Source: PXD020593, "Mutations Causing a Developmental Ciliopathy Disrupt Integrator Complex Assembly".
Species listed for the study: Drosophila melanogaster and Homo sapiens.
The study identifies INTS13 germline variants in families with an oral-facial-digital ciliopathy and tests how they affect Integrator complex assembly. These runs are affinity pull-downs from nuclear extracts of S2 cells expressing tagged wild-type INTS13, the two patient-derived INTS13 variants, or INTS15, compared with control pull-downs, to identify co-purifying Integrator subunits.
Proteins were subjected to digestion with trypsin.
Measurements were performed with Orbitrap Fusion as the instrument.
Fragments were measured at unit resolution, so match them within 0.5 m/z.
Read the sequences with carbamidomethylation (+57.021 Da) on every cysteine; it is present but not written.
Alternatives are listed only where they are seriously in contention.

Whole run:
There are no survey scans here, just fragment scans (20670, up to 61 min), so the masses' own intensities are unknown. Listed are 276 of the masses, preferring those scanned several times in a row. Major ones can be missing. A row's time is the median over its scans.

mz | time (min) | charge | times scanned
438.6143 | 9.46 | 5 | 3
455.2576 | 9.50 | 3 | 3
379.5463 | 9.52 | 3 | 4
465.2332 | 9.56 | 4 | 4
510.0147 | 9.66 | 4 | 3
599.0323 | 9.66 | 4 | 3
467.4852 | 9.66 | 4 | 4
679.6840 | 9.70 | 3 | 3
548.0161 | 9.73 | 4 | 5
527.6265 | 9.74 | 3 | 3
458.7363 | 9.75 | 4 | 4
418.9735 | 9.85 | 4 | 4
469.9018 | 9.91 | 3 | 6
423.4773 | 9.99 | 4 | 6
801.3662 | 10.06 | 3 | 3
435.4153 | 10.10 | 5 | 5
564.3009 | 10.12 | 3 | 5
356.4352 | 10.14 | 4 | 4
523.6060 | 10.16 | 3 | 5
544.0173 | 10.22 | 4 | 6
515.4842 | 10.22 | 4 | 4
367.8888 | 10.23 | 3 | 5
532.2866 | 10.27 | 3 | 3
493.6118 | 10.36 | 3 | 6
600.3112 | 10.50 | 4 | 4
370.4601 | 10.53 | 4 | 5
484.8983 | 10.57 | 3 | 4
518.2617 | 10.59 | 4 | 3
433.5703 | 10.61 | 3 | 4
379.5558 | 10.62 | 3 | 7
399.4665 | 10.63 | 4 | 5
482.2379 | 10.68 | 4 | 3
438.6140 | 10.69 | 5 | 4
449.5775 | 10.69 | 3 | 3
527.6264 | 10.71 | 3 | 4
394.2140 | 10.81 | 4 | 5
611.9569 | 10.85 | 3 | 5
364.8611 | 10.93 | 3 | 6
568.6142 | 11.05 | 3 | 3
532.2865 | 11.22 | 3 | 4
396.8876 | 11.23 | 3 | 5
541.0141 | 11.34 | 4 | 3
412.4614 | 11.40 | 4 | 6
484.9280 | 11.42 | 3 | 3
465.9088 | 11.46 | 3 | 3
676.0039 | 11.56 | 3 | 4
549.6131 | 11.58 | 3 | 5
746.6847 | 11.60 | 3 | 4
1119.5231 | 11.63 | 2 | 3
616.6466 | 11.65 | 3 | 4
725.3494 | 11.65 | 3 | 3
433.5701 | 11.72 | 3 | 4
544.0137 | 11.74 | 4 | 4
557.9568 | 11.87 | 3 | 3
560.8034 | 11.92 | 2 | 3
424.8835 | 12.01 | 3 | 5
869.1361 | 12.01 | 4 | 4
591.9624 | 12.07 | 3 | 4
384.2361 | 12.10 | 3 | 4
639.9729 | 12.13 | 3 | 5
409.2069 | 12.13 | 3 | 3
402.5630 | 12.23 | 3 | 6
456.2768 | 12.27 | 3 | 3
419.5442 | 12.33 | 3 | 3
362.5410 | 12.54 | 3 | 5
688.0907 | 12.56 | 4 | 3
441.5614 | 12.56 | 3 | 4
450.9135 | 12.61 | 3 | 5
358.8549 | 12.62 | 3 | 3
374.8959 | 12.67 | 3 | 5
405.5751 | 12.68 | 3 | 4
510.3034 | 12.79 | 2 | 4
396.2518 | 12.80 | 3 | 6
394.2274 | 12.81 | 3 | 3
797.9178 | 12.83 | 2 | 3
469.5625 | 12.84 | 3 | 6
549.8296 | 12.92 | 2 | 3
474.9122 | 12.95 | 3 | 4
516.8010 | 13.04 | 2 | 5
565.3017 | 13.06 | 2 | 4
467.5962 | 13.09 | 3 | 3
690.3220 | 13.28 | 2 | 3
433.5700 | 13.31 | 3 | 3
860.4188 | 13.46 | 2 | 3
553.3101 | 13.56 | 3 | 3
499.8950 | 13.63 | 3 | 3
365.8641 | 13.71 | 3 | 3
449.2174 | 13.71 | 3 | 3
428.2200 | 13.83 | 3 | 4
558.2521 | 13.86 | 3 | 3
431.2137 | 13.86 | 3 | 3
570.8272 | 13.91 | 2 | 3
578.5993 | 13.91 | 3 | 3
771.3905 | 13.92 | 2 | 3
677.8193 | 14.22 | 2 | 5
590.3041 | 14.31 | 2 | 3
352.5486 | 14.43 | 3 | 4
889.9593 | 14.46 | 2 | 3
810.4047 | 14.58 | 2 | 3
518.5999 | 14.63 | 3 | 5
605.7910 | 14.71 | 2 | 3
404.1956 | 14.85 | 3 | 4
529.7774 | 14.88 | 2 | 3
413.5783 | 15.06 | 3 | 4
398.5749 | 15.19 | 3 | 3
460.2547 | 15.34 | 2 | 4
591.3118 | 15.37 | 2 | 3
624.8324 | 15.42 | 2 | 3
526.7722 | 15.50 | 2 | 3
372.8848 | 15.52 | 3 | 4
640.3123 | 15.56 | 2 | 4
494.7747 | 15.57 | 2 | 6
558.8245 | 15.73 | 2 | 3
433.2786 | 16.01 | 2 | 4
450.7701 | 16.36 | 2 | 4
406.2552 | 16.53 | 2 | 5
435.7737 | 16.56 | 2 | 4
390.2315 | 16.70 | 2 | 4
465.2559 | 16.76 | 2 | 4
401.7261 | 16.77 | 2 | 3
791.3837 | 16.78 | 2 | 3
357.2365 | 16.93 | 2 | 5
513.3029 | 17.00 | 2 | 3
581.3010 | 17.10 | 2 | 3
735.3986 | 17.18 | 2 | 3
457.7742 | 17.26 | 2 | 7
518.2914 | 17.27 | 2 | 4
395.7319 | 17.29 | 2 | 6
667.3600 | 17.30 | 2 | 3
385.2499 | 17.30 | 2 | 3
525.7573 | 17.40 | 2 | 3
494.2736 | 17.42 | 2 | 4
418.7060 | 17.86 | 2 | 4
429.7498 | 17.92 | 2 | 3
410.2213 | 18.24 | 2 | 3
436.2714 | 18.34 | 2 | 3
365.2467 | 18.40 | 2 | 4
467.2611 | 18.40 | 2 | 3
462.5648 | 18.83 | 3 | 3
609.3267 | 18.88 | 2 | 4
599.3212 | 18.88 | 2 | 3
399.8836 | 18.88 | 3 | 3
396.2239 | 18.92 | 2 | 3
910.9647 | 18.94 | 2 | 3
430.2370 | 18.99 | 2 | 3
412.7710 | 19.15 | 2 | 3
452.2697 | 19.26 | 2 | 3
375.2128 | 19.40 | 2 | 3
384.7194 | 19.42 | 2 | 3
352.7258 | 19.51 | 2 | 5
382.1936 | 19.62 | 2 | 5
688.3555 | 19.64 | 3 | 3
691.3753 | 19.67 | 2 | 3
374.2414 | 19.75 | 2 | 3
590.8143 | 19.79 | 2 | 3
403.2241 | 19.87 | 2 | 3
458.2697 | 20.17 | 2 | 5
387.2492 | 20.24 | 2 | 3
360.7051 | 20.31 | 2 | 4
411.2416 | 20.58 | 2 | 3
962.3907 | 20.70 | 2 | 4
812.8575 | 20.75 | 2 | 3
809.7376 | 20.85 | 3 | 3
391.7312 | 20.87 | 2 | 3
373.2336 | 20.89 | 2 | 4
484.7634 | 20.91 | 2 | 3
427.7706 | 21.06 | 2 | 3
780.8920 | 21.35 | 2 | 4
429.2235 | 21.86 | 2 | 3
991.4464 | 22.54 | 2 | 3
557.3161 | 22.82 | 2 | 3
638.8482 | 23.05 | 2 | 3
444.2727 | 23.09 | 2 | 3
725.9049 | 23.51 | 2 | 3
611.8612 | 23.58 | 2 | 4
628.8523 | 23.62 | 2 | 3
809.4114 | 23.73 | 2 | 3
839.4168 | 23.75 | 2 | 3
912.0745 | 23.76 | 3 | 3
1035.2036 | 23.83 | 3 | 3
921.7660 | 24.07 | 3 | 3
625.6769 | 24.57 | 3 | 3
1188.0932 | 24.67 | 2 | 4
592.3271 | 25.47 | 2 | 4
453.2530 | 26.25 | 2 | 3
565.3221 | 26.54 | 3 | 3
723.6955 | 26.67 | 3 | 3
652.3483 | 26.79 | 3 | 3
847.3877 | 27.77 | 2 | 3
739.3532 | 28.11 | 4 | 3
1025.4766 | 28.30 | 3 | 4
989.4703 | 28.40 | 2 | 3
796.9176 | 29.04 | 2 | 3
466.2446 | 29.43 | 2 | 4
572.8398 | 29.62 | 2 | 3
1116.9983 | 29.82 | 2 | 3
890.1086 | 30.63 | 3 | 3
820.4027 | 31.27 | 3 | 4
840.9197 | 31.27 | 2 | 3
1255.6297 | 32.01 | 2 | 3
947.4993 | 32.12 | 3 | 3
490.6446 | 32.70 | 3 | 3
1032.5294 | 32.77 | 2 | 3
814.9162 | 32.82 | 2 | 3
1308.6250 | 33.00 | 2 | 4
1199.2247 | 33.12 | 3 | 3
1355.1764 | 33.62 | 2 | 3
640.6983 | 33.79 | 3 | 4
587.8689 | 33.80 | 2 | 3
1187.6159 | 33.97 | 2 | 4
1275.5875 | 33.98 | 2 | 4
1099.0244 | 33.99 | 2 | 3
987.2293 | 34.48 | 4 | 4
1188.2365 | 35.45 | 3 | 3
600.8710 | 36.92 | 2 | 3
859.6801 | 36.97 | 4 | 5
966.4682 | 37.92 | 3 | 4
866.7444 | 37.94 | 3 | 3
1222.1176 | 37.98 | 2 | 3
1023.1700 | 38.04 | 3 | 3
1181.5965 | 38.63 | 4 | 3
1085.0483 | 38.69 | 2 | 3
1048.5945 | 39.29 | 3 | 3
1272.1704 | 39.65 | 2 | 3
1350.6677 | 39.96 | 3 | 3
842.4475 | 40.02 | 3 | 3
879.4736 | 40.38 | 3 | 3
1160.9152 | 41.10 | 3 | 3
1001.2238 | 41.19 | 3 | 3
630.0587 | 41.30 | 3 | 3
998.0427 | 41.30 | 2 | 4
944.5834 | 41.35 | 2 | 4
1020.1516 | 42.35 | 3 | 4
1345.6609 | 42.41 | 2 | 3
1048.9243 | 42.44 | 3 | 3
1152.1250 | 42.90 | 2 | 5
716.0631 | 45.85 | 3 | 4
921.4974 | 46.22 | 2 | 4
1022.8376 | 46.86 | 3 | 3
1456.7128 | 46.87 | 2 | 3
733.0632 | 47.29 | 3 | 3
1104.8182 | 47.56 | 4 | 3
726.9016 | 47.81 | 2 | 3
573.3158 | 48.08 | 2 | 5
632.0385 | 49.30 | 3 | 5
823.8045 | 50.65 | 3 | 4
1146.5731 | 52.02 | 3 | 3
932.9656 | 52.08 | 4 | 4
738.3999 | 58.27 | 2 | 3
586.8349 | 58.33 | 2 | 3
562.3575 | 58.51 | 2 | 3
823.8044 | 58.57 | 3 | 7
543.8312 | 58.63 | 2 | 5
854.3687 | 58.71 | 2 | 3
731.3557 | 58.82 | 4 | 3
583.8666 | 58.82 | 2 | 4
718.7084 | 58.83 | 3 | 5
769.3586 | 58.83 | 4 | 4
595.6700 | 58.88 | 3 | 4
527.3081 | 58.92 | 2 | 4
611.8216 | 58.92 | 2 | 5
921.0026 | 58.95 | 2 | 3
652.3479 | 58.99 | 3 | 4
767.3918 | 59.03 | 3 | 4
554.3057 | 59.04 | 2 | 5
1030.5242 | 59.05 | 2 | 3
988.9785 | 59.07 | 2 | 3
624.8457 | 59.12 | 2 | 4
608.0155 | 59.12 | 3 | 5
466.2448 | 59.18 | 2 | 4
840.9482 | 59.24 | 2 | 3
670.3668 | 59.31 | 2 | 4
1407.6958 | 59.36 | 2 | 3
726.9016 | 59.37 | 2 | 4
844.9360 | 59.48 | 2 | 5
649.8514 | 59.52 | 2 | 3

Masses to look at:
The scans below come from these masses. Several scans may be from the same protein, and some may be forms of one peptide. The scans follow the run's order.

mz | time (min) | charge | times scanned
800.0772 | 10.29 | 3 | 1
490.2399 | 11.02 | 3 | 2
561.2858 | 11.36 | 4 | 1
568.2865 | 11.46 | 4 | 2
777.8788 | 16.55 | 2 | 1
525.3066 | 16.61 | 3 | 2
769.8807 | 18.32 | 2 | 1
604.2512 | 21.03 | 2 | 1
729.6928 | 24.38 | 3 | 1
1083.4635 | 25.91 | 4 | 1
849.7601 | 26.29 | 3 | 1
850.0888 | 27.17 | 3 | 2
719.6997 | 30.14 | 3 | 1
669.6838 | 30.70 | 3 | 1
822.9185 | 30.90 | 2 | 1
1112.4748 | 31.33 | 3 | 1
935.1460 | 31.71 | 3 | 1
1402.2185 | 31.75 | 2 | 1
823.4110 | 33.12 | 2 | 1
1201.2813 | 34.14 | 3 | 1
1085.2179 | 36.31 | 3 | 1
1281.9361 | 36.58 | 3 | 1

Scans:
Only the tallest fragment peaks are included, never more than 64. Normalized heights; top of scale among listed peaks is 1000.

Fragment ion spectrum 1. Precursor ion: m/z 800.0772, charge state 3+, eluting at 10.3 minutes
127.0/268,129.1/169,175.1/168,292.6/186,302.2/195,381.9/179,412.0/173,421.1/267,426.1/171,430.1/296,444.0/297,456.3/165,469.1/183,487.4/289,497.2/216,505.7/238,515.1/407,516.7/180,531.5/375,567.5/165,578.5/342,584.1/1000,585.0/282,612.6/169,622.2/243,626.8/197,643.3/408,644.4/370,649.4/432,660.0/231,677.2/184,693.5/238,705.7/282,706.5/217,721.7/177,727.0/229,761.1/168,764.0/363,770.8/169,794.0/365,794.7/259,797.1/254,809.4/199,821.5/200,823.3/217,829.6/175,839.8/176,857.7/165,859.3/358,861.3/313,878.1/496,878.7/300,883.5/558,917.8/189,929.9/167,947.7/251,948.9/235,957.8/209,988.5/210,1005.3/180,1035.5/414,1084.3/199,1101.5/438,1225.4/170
Leading candidate: KAEDAKPQTQAELESSTPPSKR
Estimated confidence: very high, 99%
Not ruled out: n/a
From: Protein suppressor of sable (su(sable), P22293)
Matched peaks:
175.1	y1
487.4	y4
584.1	y5
292.6	y5^2
859.3	y8
430.1	y8^2
988.5	y9
1101.5	y10
878.1	y16^2
1035.5	y19^2
444.0	b4
515.1	b5
643.3	b6
649.4	b12^2
705.7	b13^2
770.8	b14^2
857.7	b16^2
1005.3	b19^2
469.1	y4-18
426.1	b4-18
497.2	b5-18
794.0	p-18^3

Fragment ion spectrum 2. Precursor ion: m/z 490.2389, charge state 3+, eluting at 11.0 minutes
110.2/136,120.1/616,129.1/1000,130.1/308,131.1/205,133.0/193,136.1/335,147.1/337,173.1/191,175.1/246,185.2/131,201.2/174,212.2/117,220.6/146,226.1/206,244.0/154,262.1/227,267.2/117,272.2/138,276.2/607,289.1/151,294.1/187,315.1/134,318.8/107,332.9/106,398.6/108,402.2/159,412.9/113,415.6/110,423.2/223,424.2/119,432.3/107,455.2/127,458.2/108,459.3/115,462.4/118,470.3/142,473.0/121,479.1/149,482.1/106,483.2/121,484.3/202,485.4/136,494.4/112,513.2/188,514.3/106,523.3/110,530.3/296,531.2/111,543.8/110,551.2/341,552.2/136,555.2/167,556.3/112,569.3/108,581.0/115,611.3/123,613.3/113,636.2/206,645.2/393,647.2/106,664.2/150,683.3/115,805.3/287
Leading candidate: RHEQLCDQLNR
Estimated confidence: very high, 99%
Not ruled out: n/a
From: Protein suppressor of sable (su(sable), P22293)
Matched peaks:
175.1	y1
289.1	y2
402.2	y3
530.3	y4
645.2	y5
805.3	y6
294.1	b2
423.2	b3
212.2	b3^2
551.2	b4
664.2	b5
332.9	b5^2
412.9	b6^2
470.3	b7^2
513.2	y4-17
129.1	a1
276.2	b4^2 or b2-18
531.2	y4 iso1
552.2	b4 iso1

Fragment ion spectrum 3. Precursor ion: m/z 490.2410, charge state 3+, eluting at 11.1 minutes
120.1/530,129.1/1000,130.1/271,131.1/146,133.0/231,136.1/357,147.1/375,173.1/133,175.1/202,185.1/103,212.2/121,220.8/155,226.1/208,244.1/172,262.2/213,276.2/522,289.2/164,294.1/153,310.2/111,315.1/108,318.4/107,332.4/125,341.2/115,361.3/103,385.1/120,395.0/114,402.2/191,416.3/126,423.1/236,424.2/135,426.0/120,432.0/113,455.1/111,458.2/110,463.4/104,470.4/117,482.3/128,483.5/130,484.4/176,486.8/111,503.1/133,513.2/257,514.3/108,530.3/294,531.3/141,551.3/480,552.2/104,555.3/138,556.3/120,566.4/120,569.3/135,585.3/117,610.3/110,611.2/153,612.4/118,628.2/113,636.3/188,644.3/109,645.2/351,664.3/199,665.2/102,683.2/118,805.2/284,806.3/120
Same precursor as scan 2 and at about the same time. Recurring here: that scan's b5, b7^2, y1, y2, y3, y4, y5 and y6.
Leading candidate: RHEQLCDQLNR
Estimated confidence: very high, 99%
Not ruled out: n/a
From: Protein suppressor of sable (su(sable), P22293)
Matched peaks:
175.1	y1
289.2	y2
402.2	y3
530.3	y4
645.2	y5
805.2	y6
294.1	b2
423.1	b3
212.2	b3^2
551.3	b4
276.2	b4^2
664.3	b5
470.4	b7^2
513.2	y4-17
129.1	a1
514.3	y4-17 iso1
552.2	b4 iso1
665.2	b5 iso1
806.3	y6 iso1

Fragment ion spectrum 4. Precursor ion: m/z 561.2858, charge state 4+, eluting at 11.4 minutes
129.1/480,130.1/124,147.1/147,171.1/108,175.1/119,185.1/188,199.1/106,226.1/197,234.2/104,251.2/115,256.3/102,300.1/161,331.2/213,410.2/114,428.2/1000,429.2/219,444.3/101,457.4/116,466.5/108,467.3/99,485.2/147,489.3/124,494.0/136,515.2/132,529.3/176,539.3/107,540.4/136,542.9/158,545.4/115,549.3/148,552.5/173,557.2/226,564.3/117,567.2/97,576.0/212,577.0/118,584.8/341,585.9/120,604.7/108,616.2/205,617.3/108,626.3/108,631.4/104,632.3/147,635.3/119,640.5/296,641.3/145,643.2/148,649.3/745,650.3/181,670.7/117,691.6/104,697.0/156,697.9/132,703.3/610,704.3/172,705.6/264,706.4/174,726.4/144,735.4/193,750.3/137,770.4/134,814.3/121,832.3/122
Against scan 1, this peptide measures about 156.10 Da lighter. The peaks in common include that scan's b4, b5, b6, b12^2 and b14^2. Shifted by that mass: scan 1's y4 to 331.2 (y3 here), y5 to 428.2 (y4 here), y8 to 703.3 (y7 here), y9 to 832.3 (y8 here).
Leading candidate: KAEDAKPQTQAELESSTPPSK
Estimated confidence: very high, 99%
Not ruled out: n/a
From: Protein suppressor of sable (su(sable), P22293)
Matched peaks:
147.1	y1
234.2	y2
331.2	y3
428.2	y4
529.3	y5
616.2	y6
703.3	y7
832.3	y8
444.3	b4
515.2	b5
643.2	b6
485.2	b9^2
549.3	b10^2
584.8	b11^2
649.3	b12^2
770.4	b14^2
129.1	y1-18
410.2	y4-18
626.3	b6-17
814.3	y8-18 or b15^2
429.2	y4 iso1
617.3	y6 iso1
704.3	y7 iso1

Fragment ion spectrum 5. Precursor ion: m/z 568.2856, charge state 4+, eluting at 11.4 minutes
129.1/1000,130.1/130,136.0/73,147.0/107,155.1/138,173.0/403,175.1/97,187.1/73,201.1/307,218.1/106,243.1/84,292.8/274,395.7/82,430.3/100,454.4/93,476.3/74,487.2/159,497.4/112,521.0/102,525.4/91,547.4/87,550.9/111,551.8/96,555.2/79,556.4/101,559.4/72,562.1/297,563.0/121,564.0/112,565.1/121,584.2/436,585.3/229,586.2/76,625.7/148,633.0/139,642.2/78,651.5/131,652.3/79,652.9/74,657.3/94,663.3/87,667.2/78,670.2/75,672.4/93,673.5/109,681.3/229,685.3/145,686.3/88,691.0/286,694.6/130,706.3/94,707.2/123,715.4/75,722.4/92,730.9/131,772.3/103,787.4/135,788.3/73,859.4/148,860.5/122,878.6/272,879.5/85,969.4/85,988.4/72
Against scan 1, this peptide measures about 128.10 Da lighter. Shared peaks include scan 1's y1, y4, y5, y5^2, y8, y8^2, y9 and y16^2.
Leading candidate: AEDAKPQTQAELESSTPPSKR
Estimated confidence: very high, 99%
Not ruled out: n/a
From: Protein suppressor of sable (su(sable), P22293)
Matched peaks:
175.1	y1
487.2	y4
584.2	y5
292.8	y5^2
685.3	y6
772.3	y7
859.4	y8
430.3	y8^2
988.4	y9
651.5	y12^2
715.4	y13^2
878.6	y16^2
201.1	b2
969.4	b9
521.0	b10^2
173.0	a2
706.3	b13^2 or y13-18^2

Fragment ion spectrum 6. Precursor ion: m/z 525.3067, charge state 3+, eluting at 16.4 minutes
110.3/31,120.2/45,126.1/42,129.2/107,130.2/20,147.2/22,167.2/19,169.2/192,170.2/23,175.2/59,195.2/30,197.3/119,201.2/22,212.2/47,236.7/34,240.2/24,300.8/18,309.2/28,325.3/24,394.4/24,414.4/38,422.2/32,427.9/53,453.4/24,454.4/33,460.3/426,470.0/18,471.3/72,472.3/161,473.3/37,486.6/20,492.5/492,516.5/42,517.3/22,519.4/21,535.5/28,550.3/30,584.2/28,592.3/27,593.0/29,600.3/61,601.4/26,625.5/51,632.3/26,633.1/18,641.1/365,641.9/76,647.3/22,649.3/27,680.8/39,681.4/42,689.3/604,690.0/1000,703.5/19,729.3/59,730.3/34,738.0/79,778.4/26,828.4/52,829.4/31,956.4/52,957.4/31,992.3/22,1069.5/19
Leading candidate: VPPPNIQVEKPTVR
Estimated confidence: very high, 99%
Not ruled out: n/a
From: Protein suppressor of sable (su(sable), P22293)
Matched peaks:
175.2	y1
472.3	y4
828.4	y7
1069.5	y9
535.5	y9^2
592.3	y10^2
641.1	y11^2
689.3	y12^2
460.3	y12^3
738.0	y13^2
492.5	y13^3
197.3	b2
169.2	a2
473.3	y4 iso1
829.4	y7 iso1

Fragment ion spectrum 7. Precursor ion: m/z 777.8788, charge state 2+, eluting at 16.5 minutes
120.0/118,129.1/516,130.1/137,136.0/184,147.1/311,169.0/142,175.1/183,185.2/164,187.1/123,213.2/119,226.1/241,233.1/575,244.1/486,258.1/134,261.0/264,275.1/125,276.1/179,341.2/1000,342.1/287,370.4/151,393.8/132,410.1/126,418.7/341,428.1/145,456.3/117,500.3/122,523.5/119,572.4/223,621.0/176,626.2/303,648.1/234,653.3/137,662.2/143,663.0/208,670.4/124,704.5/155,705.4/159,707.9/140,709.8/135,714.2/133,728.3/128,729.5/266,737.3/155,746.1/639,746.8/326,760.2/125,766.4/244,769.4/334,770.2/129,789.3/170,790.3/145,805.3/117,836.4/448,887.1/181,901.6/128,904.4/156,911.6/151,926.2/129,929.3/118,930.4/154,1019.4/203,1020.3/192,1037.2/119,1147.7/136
Leading candidate: M[Oxidation]IFKDDYPTSPPK
Estimated confidence: very high, 99%
Not ruled out: n/a
From: Dorsal interacting protein 4 (lwr, Q7KNM2)
Matched peaks:
147.1	y1
244.1	y2
341.2	y3
428.1	y4
626.2	y6
789.3	y7
904.4	y8
1019.4	y9
1147.7	y10
704.5	y12^2
261.0	b2
766.4	b6
929.3	b7
129.1	y1-18
226.1	y2-18
233.1	a2
136.0	Imm-Y

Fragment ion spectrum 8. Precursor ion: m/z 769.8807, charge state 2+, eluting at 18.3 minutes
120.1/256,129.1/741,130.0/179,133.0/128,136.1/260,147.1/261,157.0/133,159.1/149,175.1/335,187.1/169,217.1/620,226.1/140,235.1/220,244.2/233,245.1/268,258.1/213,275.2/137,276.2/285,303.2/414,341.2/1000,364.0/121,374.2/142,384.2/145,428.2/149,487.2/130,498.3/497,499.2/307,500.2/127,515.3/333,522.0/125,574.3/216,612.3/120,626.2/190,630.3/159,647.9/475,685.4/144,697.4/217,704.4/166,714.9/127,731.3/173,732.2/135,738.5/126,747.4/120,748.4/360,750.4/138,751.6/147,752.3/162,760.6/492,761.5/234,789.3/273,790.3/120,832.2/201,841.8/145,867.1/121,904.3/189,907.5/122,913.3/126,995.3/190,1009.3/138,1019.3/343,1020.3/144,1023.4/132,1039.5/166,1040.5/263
Relative to scan 7, the neutral mass is about 16.00 Da lighter. The peaks in common include scan 7's y2, y3, y4, y6, y7, y8, y9 and y12^2. Shifted by that mass: scan 7's b2 to 245.1, b6 to 750.4, b7 to 913.3.
Leading candidate: MIFKDDYPTSPPK
Estimated confidence: very high, 99%
Not ruled out: n/a
From: Dorsal interacting protein 4 (lwr, Q7KNM2)
Matched peaks:
147.1	y1
244.2	y2
341.2	y3
428.2	y4
626.2	y6
789.3	y7
904.3	y8
1019.3	y9
574.3	y10^2
647.9	y11^2
704.4	y12^2
245.1	b2
750.4	b6
913.3	b7
129.1	y1-18
226.1	y2-18
374.2	b3-18
217.1	a2
760.6	p-18^2
120.1	Imm-F
136.1	Imm-Y
790.3	y7 iso1
1020.3	y9 iso1

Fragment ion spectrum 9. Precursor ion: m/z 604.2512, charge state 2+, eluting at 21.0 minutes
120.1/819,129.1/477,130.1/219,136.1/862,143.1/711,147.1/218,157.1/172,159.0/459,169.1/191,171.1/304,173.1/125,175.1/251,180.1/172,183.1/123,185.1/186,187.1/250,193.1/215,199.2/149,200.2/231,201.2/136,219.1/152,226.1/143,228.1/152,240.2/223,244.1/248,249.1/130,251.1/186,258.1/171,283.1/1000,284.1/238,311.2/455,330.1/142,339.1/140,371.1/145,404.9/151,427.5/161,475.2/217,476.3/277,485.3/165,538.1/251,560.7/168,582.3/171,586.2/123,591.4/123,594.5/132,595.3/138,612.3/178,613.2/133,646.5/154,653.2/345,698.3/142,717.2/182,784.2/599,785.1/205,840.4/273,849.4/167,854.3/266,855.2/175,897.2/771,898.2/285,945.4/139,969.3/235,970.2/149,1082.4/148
Leading candidate: FYLMDCCAK
Estimated confidence: very high, 99%
Not ruled out: n/a
From: Protein suppressor of sable (su(sable), P22293)
Matched peaks:
147.1	y1
538.1	y4
653.2	y5
784.2	y6
897.2	y7
311.2	b2
129.1	y1-18
283.1	a2
595.3	p-18^2
136.1	Imm-Y
785.1	y6 iso1
898.2	y7 iso1

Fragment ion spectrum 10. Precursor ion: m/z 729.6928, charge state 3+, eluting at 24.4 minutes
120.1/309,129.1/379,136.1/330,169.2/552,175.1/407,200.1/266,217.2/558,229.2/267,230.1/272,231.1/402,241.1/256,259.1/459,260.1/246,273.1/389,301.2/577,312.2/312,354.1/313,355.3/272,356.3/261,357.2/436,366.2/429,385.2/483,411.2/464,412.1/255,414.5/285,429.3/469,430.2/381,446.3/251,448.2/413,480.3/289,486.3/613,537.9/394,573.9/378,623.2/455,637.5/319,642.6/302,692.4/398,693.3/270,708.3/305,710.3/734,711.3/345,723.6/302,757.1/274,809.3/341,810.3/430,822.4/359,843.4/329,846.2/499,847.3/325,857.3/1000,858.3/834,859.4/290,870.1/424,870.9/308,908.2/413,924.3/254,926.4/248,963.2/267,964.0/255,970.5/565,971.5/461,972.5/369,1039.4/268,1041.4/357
Leading candidate: HYM[Oxidation]PATEIDAAIFSHTPIR at M+1
Estimated confidence: very high, 99%
Not ruled out: n/a
From: Protein suppressor of sable (su(sable), P22293)
Matched peaks:
175.1	y1
385.2	y3
486.3	y4
623.2	y5
710.3	y6
857.3	y7
970.5	y8
1041.4	y9
870.1	y16^2
301.2	b2
448.2	b3
846.2	b7
480.3	b8^2
537.9	b9^2
273.1	a2 or b4^2
723.6	p-18^3
120.1	Imm-F
136.1	Imm-Y
711.3	y6 iso1
847.3	b7 iso1

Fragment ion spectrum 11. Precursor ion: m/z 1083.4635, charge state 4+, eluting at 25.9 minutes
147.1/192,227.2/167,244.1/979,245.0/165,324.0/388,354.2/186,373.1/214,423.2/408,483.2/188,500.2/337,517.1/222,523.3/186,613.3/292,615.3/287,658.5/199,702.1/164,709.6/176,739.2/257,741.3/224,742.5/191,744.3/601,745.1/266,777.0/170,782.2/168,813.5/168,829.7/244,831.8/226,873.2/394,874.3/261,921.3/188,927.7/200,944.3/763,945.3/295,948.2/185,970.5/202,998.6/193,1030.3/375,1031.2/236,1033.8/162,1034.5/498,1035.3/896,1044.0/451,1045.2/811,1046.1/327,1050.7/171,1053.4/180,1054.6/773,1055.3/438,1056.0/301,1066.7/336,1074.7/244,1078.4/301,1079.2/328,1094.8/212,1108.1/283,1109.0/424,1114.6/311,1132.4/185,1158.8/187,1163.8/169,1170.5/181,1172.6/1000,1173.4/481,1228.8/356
Leading candidate: DAHVSFSGNDPLDDDRDDDEQLIIDDGNDSTAEEDQQPK
Estimated confidence: high, 90%
Not ruled out: n/a
From: Protein suppressor of sable (su(sable), P22293)
Matched peaks:
147.1	y1
244.1	y2
500.2	y4
615.3	y5
873.2	y7
944.3	y8
523.3	y9^2
1132.4	y10
324.0	b3
423.2	b4
1030.3	b10
1044.0	b19^2
1172.6	b21^2
782.2	b21^3
1228.8	b22^2
354.2	y3-18
483.2	y4-17
373.1	b7^2 or y6^2
744.3	y6 or b7
1079.2	p-18^4
874.3	y7 iso1
945.3	y8 iso1
1031.2	b10 iso1

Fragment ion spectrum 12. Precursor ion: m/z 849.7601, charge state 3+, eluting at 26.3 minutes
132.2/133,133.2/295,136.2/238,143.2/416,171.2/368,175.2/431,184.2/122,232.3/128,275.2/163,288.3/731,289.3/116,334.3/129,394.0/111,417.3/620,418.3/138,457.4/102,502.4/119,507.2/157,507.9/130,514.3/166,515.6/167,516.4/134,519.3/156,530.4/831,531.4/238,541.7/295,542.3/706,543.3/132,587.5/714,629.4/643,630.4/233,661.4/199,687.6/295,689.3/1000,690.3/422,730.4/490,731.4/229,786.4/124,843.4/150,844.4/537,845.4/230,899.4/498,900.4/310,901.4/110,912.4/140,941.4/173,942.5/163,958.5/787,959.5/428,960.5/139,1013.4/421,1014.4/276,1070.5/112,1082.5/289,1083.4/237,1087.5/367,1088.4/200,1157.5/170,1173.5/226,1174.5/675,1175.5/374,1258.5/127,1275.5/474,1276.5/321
Leading candidate: AVYAHFPINCVTSENNTVIEIR
Estimated confidence: very high, 99%
Not ruled out: n/a
From: Large ribosomal subunit protein uL6 (RpL9, P50882)
Matched peaks:
175.2	y1
288.3	y2
417.3	y3
530.4	y4
629.4	y5
730.4	y6
844.4	y7
958.5	y8
1087.5	y9
1174.5	y10
1275.5	y11
171.2	b2
334.3	b3
542.3	b5
689.3	b6
786.4	b7
394.0	b7^2
899.4	b8
1013.4	b9
507.2	b9^2
1173.5	b10
587.5	b10^2
687.6	b12^2
941.4	y8-17
1070.5	y9-17
1157.5	y10-17
843.4	b15-18^2
143.2	a2
514.3	a5
661.4	a6
136.2	Imm-Y
418.3	y3 iso1
531.4	y4 iso1
543.3	b5 iso1
630.4	y5 iso1
690.3	b6 iso1
731.4	y6 iso1
845.4	y7 iso1
900.4	b8 iso1
959.5	y8 iso1
1014.4	b9 iso1
1088.4	y9 iso1
1175.5	y10 iso1
1276.5	y11 iso1

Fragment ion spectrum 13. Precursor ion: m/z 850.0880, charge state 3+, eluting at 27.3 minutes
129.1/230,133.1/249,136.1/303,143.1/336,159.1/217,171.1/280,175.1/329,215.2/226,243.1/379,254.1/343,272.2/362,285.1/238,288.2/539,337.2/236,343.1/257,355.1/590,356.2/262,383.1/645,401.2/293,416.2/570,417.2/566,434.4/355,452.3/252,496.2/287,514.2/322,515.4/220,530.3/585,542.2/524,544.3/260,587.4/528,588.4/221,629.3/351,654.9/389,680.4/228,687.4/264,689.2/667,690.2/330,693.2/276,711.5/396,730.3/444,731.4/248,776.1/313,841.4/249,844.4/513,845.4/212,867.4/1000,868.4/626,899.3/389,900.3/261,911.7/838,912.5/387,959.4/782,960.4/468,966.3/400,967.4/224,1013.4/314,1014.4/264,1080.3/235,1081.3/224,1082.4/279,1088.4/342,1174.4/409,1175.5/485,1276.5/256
Compared with scan 12, this peptide measures about 0.98 Da heavier. Recurring here: that scan's b10^2, b12^2, y1, y2, y4, y5, y6 and y7.
Leading candidate: AVYAHFPINCVTSEN[Deamidated]NTVIEIR
Estimated confidence: low, 50%
Not ruled out: AVYAHFPINCVTSENN[Deamidated]TVIEIR [low, 45%]
From: Large ribosomal subunit protein uL6 (RpL9, P50882)
Matched peaks for the first candidate:
175.1	y1
288.2	y2
530.3	y4
629.3	y5
730.3	y6
844.4	y7
959.4	y8
1088.4	y9
1175.5	y10
1276.5	y11
171.1	b2
542.2	b5
689.2	b6
899.3	b8
1013.4	b9
587.4	b10^2
687.4	b12^2
143.1	a2
136.1	Imm-Y
690.2	b6 iso1
731.4	y6 iso1
845.4	y7 iso1
900.3	b8 iso1

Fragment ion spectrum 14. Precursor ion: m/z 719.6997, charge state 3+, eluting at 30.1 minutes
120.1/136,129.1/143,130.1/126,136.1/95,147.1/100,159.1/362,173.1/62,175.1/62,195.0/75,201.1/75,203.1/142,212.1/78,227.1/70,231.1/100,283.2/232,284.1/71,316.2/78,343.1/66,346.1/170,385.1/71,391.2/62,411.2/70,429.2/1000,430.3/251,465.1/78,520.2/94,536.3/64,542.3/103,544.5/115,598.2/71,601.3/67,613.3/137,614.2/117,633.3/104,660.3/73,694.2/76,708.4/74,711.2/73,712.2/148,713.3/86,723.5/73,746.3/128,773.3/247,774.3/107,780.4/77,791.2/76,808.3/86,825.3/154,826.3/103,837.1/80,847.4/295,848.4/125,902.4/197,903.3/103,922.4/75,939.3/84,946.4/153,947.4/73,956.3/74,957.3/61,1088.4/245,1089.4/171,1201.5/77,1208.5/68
Leading candidate: NPDGTLNLMIWECAIPGKK
Estimated confidence: very high, 99%
Not ruled out: n/a
From: Dorsal interacting protein 4 (lwr, Q7KNM2)
Matched peaks:
147.1	y1
429.2	y4
542.3	y5
613.3	y6
773.3	y7
902.4	y8
1088.4	y9
544.5	y9^2
1201.5	y10
601.3	y10^2
723.5	y12^2
780.4	y13^2
837.1	y14^2
212.1	b2
598.2	b6
712.2	b7
825.3	b8
956.3	b9
411.2	y4-18
195.0	b2-17
694.2	b7-18
939.3	b9-17
808.3	b8-17 or b14^2
159.1	Imm-W
430.3	y4 iso1
713.3	b7 iso1
774.3	y7 iso1
826.3	b8 iso1
903.3	y8 iso1
1089.4	y9 iso1

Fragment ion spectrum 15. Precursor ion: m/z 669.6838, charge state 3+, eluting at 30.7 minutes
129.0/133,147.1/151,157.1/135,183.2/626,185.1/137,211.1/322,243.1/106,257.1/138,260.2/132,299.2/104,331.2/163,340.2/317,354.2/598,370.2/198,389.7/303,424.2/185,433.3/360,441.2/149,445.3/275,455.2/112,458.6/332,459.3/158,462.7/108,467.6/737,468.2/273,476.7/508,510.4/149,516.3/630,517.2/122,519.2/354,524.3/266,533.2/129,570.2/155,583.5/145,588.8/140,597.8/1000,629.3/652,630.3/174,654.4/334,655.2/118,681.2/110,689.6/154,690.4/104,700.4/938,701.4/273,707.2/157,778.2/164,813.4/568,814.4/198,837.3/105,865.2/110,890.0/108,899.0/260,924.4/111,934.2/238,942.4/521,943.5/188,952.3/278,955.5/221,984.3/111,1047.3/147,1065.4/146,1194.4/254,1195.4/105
Leading candidate: PLEDDHASSIELAIANALK
Estimated confidence: very high, 99%
Not ruled out: n/a
From: Protein suppressor of sable (su(sable), P22293)
Matched peaks:
147.1	y1
260.2	y2
331.2	y3
445.3	y4
516.3	y5
629.3	y6
700.4	y7
813.4	y8
942.4	y9
899.0	y17^2
955.5	y18^2
211.1	b2
340.2	b3
455.2	b4
570.2	b5
707.2	b6
354.2	b6^2
778.2	b7
389.7	b7^2
865.2	b8
433.3	b8^2
952.3	b9
476.7	b9^2
1065.4	b10
533.2	b10^2
1194.4	b11
597.8	b11^2
654.4	b12^2
129.0	y1-18
243.1	y2-17
890.0	y17-18^2
467.6	b9-18^2
524.3	b10-18^2
588.8	b11-18^2
183.2	a2
517.2	y5 iso1
630.3	y6 iso1
701.4	y7 iso1
814.4	y8 iso1
943.5	y9 iso1
1195.4	b11 iso1

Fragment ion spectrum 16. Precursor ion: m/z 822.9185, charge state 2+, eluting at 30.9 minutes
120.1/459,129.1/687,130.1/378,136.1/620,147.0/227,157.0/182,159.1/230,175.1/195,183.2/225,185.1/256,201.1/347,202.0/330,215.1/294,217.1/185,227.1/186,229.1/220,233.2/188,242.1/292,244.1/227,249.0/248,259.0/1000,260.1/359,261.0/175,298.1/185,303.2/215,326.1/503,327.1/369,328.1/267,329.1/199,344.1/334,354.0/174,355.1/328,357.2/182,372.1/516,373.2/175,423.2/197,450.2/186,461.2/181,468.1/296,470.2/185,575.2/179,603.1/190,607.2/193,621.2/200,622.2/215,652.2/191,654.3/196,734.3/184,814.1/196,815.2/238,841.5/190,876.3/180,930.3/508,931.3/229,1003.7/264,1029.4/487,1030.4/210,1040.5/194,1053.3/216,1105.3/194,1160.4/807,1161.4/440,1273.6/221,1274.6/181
Leading candidate: SNGLIMVDYTQYLK
Estimated confidence: very high, 99%
Not ruled out: n/a
From: Protein suppressor of sable (su(sable), P22293)
Matched peaks:
147.0	y1
260.1	y2
423.2	y3
652.2	y5
815.2	y6
930.3	y7
1029.4	y8
1160.4	y9
1273.6	y10
259.0	b3
372.1	b4
242.1	y2-18
185.1	b2-17
354.0	b4-18
355.1	b4-17
468.1	b5-17
344.1	a4
136.1	Imm-Y
373.2	b4 iso1
931.3	y7 iso1
1030.4	y8 iso1
1161.4	y9 iso1
1274.6	y10 iso1

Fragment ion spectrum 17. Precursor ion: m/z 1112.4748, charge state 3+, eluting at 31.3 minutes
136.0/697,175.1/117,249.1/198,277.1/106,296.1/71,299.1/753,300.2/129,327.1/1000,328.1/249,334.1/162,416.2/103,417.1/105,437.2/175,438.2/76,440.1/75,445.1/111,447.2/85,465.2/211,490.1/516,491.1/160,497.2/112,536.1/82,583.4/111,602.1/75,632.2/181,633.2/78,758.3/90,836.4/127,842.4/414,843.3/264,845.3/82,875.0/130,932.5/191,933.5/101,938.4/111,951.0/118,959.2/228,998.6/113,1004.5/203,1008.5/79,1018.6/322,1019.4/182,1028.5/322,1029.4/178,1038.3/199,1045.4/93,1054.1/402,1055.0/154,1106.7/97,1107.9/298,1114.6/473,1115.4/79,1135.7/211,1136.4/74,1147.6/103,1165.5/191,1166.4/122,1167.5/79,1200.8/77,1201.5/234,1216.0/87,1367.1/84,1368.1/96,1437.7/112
Leading candidate: YYYLGMDCYAGDDCLFYHGEPLSEQLR
Estimated confidence: very high, 99%
Not ruled out: n/a
From: Protein suppressor of sable (su(sable), P22293)
Matched peaks:
175.1	y1
416.2	y3
842.4	y7
1028.5	y9
1165.5	y10
583.4	y10^2
875.0	y14^2
932.5	y15^2
1018.6	y17^2
1054.1	y18^2
1135.7	y19^2
1367.1	y23^2
327.1	b2
490.1	b3
1004.5	b16^2
299.1	a2
1038.3	a8
632.2	y5 or a5
1106.7	p-18^3
136.0	Imm-Y
491.1	b3 iso1
843.3	y7 iso1
1029.4	y9 iso1
1166.4	y10 iso1

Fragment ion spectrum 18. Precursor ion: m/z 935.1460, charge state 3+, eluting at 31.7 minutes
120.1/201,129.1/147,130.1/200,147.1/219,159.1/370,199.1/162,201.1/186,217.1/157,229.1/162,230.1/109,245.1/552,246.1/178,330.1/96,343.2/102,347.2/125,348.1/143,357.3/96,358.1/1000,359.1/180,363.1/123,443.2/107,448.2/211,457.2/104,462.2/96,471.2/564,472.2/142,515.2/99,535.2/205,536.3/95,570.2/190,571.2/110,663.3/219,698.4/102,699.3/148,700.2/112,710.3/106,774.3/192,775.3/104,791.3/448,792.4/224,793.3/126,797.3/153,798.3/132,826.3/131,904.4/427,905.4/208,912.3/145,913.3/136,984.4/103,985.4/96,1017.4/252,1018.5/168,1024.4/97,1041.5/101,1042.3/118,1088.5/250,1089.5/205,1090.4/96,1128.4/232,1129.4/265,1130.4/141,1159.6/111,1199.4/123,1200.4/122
Leading candidate: DELIVEGNDIESVSGSAALIQQSTTVK
Estimated confidence: very high, 99%
Not ruled out: n/a
From: Large ribosomal subunit protein uL6 (RpL9, P50882)
Matched peaks:
147.1	y1
246.1	y2
347.2	y3
448.2	y4
535.2	y5
663.3	y6
791.3	y7
904.4	y8
1017.4	y9
1088.5	y10
1159.6	y11
1024.4	y20^2
245.1	b2
358.1	b3
471.2	b4
570.2	b5
699.3	b6
129.1	y1-18
774.3	y7-17
698.4	b13-18^2
443.2	a4
330.1	a3 or y3-17
359.1	b3 iso1
472.2	b4 iso1
536.3	y5 iso1
775.3	y7-17 iso1
792.4	y7 iso1
905.4	y8 iso1
1018.5	y9 iso1
1089.5	y10 iso1

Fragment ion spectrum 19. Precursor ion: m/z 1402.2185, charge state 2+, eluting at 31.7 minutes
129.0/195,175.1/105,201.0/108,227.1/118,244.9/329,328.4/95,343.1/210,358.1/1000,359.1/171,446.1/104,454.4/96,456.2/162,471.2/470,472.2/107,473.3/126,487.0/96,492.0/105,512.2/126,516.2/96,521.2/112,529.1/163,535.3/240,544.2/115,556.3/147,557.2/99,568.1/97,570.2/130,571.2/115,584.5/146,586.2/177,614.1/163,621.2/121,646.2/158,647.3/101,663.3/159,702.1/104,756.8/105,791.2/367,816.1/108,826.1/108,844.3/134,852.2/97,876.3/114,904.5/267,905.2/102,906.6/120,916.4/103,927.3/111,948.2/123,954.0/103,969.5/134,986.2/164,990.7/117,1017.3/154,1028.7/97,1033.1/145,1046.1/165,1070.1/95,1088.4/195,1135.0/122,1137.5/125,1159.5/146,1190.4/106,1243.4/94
The same neutral mass as scan 18, at another charge and at about the same time. Shared peaks include scan 18's b5, y5, y6, y7, y8, y9, y10 and y11.
Leading candidate: DELIVEGNDIESVSGSAALIQQSTTVK
Estimated confidence: high, 90%
Not ruled out: n/a
From: Large ribosomal subunit protein uL6 (RpL9, P50882)
Matched peaks:
535.3	y5
663.3	y6
791.2	y7
904.5	y8
1017.3	y9
1088.4	y10
1159.5	y11
244.9	b2
358.1	b3
471.2	b4
570.2	b5
129.0	y1-18
646.2	y6-17
227.1	b2-18
852.2	b8-18
359.1	b3 iso1
472.2	b4 iso1

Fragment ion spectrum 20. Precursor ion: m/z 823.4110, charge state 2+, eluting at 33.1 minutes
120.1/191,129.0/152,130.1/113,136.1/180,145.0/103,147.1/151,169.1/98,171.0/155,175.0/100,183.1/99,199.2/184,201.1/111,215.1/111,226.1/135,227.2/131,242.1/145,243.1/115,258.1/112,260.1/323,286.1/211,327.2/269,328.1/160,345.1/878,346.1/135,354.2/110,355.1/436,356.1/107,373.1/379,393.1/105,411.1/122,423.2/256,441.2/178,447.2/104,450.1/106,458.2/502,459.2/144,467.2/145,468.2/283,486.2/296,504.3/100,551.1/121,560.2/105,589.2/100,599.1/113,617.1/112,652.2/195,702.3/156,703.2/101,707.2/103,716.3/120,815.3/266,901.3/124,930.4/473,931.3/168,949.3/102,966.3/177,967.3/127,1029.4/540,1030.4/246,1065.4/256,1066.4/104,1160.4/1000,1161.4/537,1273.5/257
Against scan 16, the neutral mass is about 0.98 Da heavier. Recurring here: scan 16's y2, y3, y5, y6, y7, y8, y9 and y10.
Leading candidate: SN[Deamidated]GLIMVDYTQYLK
Estimated confidence: very high, 98%
Not ruled out: n/a
From: Protein suppressor of sable (su(sable), P22293)
Matched peaks:
147.1	y1
260.1	y2
423.2	y3
551.1	y4
652.2	y5
815.3	y6
930.4	y7
1029.4	y8
1160.4	y9
1273.5	y10
373.1	b4
486.2	b5
617.1	b6
716.3	b7
129.0	y1-18
355.1	b4-18
468.2	b5-18
599.1	b6-18
175.0	a2
345.1	a4
458.2	a5
589.2	a6
242.1	y2-18 or b3-18
136.1	Imm-Y
931.3	y7 iso1
1030.4	y8 iso1
1161.4	y9 iso1

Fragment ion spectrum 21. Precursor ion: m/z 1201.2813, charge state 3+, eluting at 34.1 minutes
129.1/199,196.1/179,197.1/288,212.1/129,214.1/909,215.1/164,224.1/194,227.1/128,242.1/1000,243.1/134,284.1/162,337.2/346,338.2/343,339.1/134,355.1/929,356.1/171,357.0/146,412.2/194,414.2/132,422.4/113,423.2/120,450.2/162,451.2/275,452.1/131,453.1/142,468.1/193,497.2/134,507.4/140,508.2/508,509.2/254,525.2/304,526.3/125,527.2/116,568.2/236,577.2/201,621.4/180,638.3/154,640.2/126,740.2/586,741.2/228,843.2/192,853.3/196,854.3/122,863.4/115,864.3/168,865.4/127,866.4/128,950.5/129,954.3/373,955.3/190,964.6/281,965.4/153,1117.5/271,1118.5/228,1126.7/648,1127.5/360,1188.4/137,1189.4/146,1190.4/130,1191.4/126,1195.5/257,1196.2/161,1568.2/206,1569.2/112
Leading candidate: QILLGIQDLLNEPNIKDPAQAEAYTIYCQNR
Estimated confidence: very high, 99%
Not ruled out: n/a
From: Dorsal interacting protein 4 (lwr, Q7KNM2)
Matched peaks:
577.2	y4
740.2	y5
853.3	y6
954.3	y7
1117.5	y8
1188.4	y9
964.6	y16^2
1126.7	y19^2
1568.2	y27^2
242.1	b2
355.1	b3
468.1	b4
525.2	b5
638.3	b6
224.1	b2-18
337.2	b3-18
450.2	b4-18
451.2	b4-17
508.2	b5-17
621.4	b6-17
863.4	b8-18
950.5	b17-18^2
214.1	a2
497.2	a5
1195.5	p-18^3
356.1	b3 iso1
526.3	b5 iso1
741.2	y5 iso1
854.3	y6 iso1
955.3	y7 iso1
1118.5	y8 iso1

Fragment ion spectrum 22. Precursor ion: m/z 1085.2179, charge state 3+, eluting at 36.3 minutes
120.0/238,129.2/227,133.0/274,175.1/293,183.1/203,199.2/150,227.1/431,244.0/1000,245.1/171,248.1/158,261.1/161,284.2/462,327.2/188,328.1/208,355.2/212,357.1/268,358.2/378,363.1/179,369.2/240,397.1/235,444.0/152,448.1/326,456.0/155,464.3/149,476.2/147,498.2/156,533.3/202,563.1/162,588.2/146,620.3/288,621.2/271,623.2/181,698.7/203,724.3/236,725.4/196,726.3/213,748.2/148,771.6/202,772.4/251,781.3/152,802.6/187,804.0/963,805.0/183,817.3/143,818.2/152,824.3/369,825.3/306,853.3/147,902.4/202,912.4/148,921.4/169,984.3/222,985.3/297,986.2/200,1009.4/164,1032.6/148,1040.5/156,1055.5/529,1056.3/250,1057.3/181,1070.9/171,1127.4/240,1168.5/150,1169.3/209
Leading candidate: ILGLPETPDNSGPLGSVPIM[Oxidation]GPSSFSVDNIAR
Estimated confidence: high, 90%
Not ruled out: n/a
From: Protein suppressor of sable (su(sable), P22293)
Matched peaks:
175.1	y1
588.2	y5
921.4	y8
804.0	y15^2
853.3	y16^2
227.1	b2
284.2	b3
397.1	b4
623.2	b6
724.3	b7
824.3	b17^2
1070.9	b22-18^2
369.2	a4
199.2	a2 or b4^2
120.0	Imm-F

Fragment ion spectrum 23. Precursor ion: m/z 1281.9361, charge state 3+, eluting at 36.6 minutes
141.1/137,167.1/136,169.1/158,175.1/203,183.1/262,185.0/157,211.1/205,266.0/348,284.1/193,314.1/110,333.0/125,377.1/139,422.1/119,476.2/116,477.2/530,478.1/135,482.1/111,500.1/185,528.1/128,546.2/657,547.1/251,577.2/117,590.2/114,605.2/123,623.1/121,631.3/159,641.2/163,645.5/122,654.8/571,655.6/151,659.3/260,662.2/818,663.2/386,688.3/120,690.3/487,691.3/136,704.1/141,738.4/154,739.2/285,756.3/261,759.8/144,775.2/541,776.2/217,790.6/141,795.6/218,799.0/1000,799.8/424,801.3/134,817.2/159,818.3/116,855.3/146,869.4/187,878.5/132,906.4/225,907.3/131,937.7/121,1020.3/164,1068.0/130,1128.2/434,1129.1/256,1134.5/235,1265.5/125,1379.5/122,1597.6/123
Leading candidate: APPAATHESSTEEAPLPSVFDLPSFMNNMLGQGSSAR
Estimated confidence: very high, 99%
Not ruled out: n/a
From: Protein suppressor of sable (su(sable), P22293)
Matched peaks:
175.1	y1
333.0	y3
167.1	y3^2
477.2	y5
605.2	y6
662.2	y7
906.4	y9
1020.3	y10
1134.5	y11
1265.5	y12
799.0	y15^2
855.3	y16^2
1128.2	y21^2
169.1	b2
266.0	b3
590.2	b12^2
654.8	b13^2
1379.5	b14
690.3	b14^2
795.6	b16^2
1068.0	b21^2
878.5	b18-18^2
141.1	a2
775.2	y8 or b8
478.1	y5 iso1
663.2	y7 iso1
907.3	y9 iso1

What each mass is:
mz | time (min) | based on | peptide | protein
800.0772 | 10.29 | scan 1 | KAEDAKPQTQAELESSTPPSKR | su(sable)
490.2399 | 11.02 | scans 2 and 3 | RHEQLCDQLNR | su(sable)
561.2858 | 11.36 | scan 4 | KAEDAKPQTQAELESSTPPSK | su(sable)
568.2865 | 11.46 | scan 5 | AEDAKPQTQAELESSTPPSKR | su(sable)
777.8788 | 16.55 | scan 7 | M[Oxidation]IFKDDYPTSPPK | lwr
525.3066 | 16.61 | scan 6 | VPPPNIQVEKPTVR | su(sable)
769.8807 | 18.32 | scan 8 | MIFKDDYPTSPPK | lwr
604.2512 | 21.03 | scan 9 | FYLMDCCAK | su(sable)
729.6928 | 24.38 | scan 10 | HYM[Oxidation]PATEIDAAIFSHTPIR at M+1 | su(sable)
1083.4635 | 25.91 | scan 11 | DAHVSFSGNDPLDDDRDDDEQLIIDDGNDSTAEEDQQPK | su(sable)
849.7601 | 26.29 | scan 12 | AVYAHFPINCVTSENNTVIEIR | RpL9
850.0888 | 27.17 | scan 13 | AVYAHFPINCVTSEN[Deamidated]NTVIEIR (site uncertain) | RpL9
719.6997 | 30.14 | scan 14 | NPDGTLNLMIWECAIPGKK | lwr
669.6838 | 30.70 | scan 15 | PLEDDHASSIELAIANALK | su(sable)
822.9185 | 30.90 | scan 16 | SNGLIMVDYTQYLK | su(sable)
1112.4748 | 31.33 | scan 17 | YYYLGMDCYAGDDCLFYHGEPLSEQLR | su(sable)
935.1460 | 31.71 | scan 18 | DELIVEGNDIESVSGSAALIQQSTTVK | RpL9
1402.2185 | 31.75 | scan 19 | DELIVEGNDIESVSGSAALIQQSTTVK | RpL9
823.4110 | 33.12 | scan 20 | SN[Deamidated]GLIMVDYTQYLK | su(sable)
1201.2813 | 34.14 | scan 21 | QILLGIQDLLNEPNIKDPAQAEAYTIYCQNR | lwr
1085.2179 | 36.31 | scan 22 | ILGLPETPDNSGPLGSVPIM[Oxidation]GPSSFSVDNIAR | su(sable)
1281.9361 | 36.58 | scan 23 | APPAATHESSTEEAPLPSVFDLPSFMNNMLGQGSSAR | su(sable)

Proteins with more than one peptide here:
- Scans 1, 2, 3, 4, 5, 6, 9, 10, 11, 15, 16, 17, 20, 22 and 23: 13 peptides of Protein suppressor of sable (su(sable), P22293). These scans cover residues 89-107, 338-346, 361-387, 420-430, 588-609, 620-672, 676-712, 885-903, 939-970 and 1011-1024 of its 1325 residues.
- Scans 7, 8, 14 and 21: 3 peptides of Dorsal interacting protein 4 (lwr, Q7KNM2). These scans cover residues 31-49, 62-74 and 111-141 of its 159 residues.
- Scans 12, 13, 18 and 19: 2 peptides of Large ribosomal subunit protein uL6 (RpL9, P50882). These scans cover residues 92-113 and 140-166 of its 190 residues.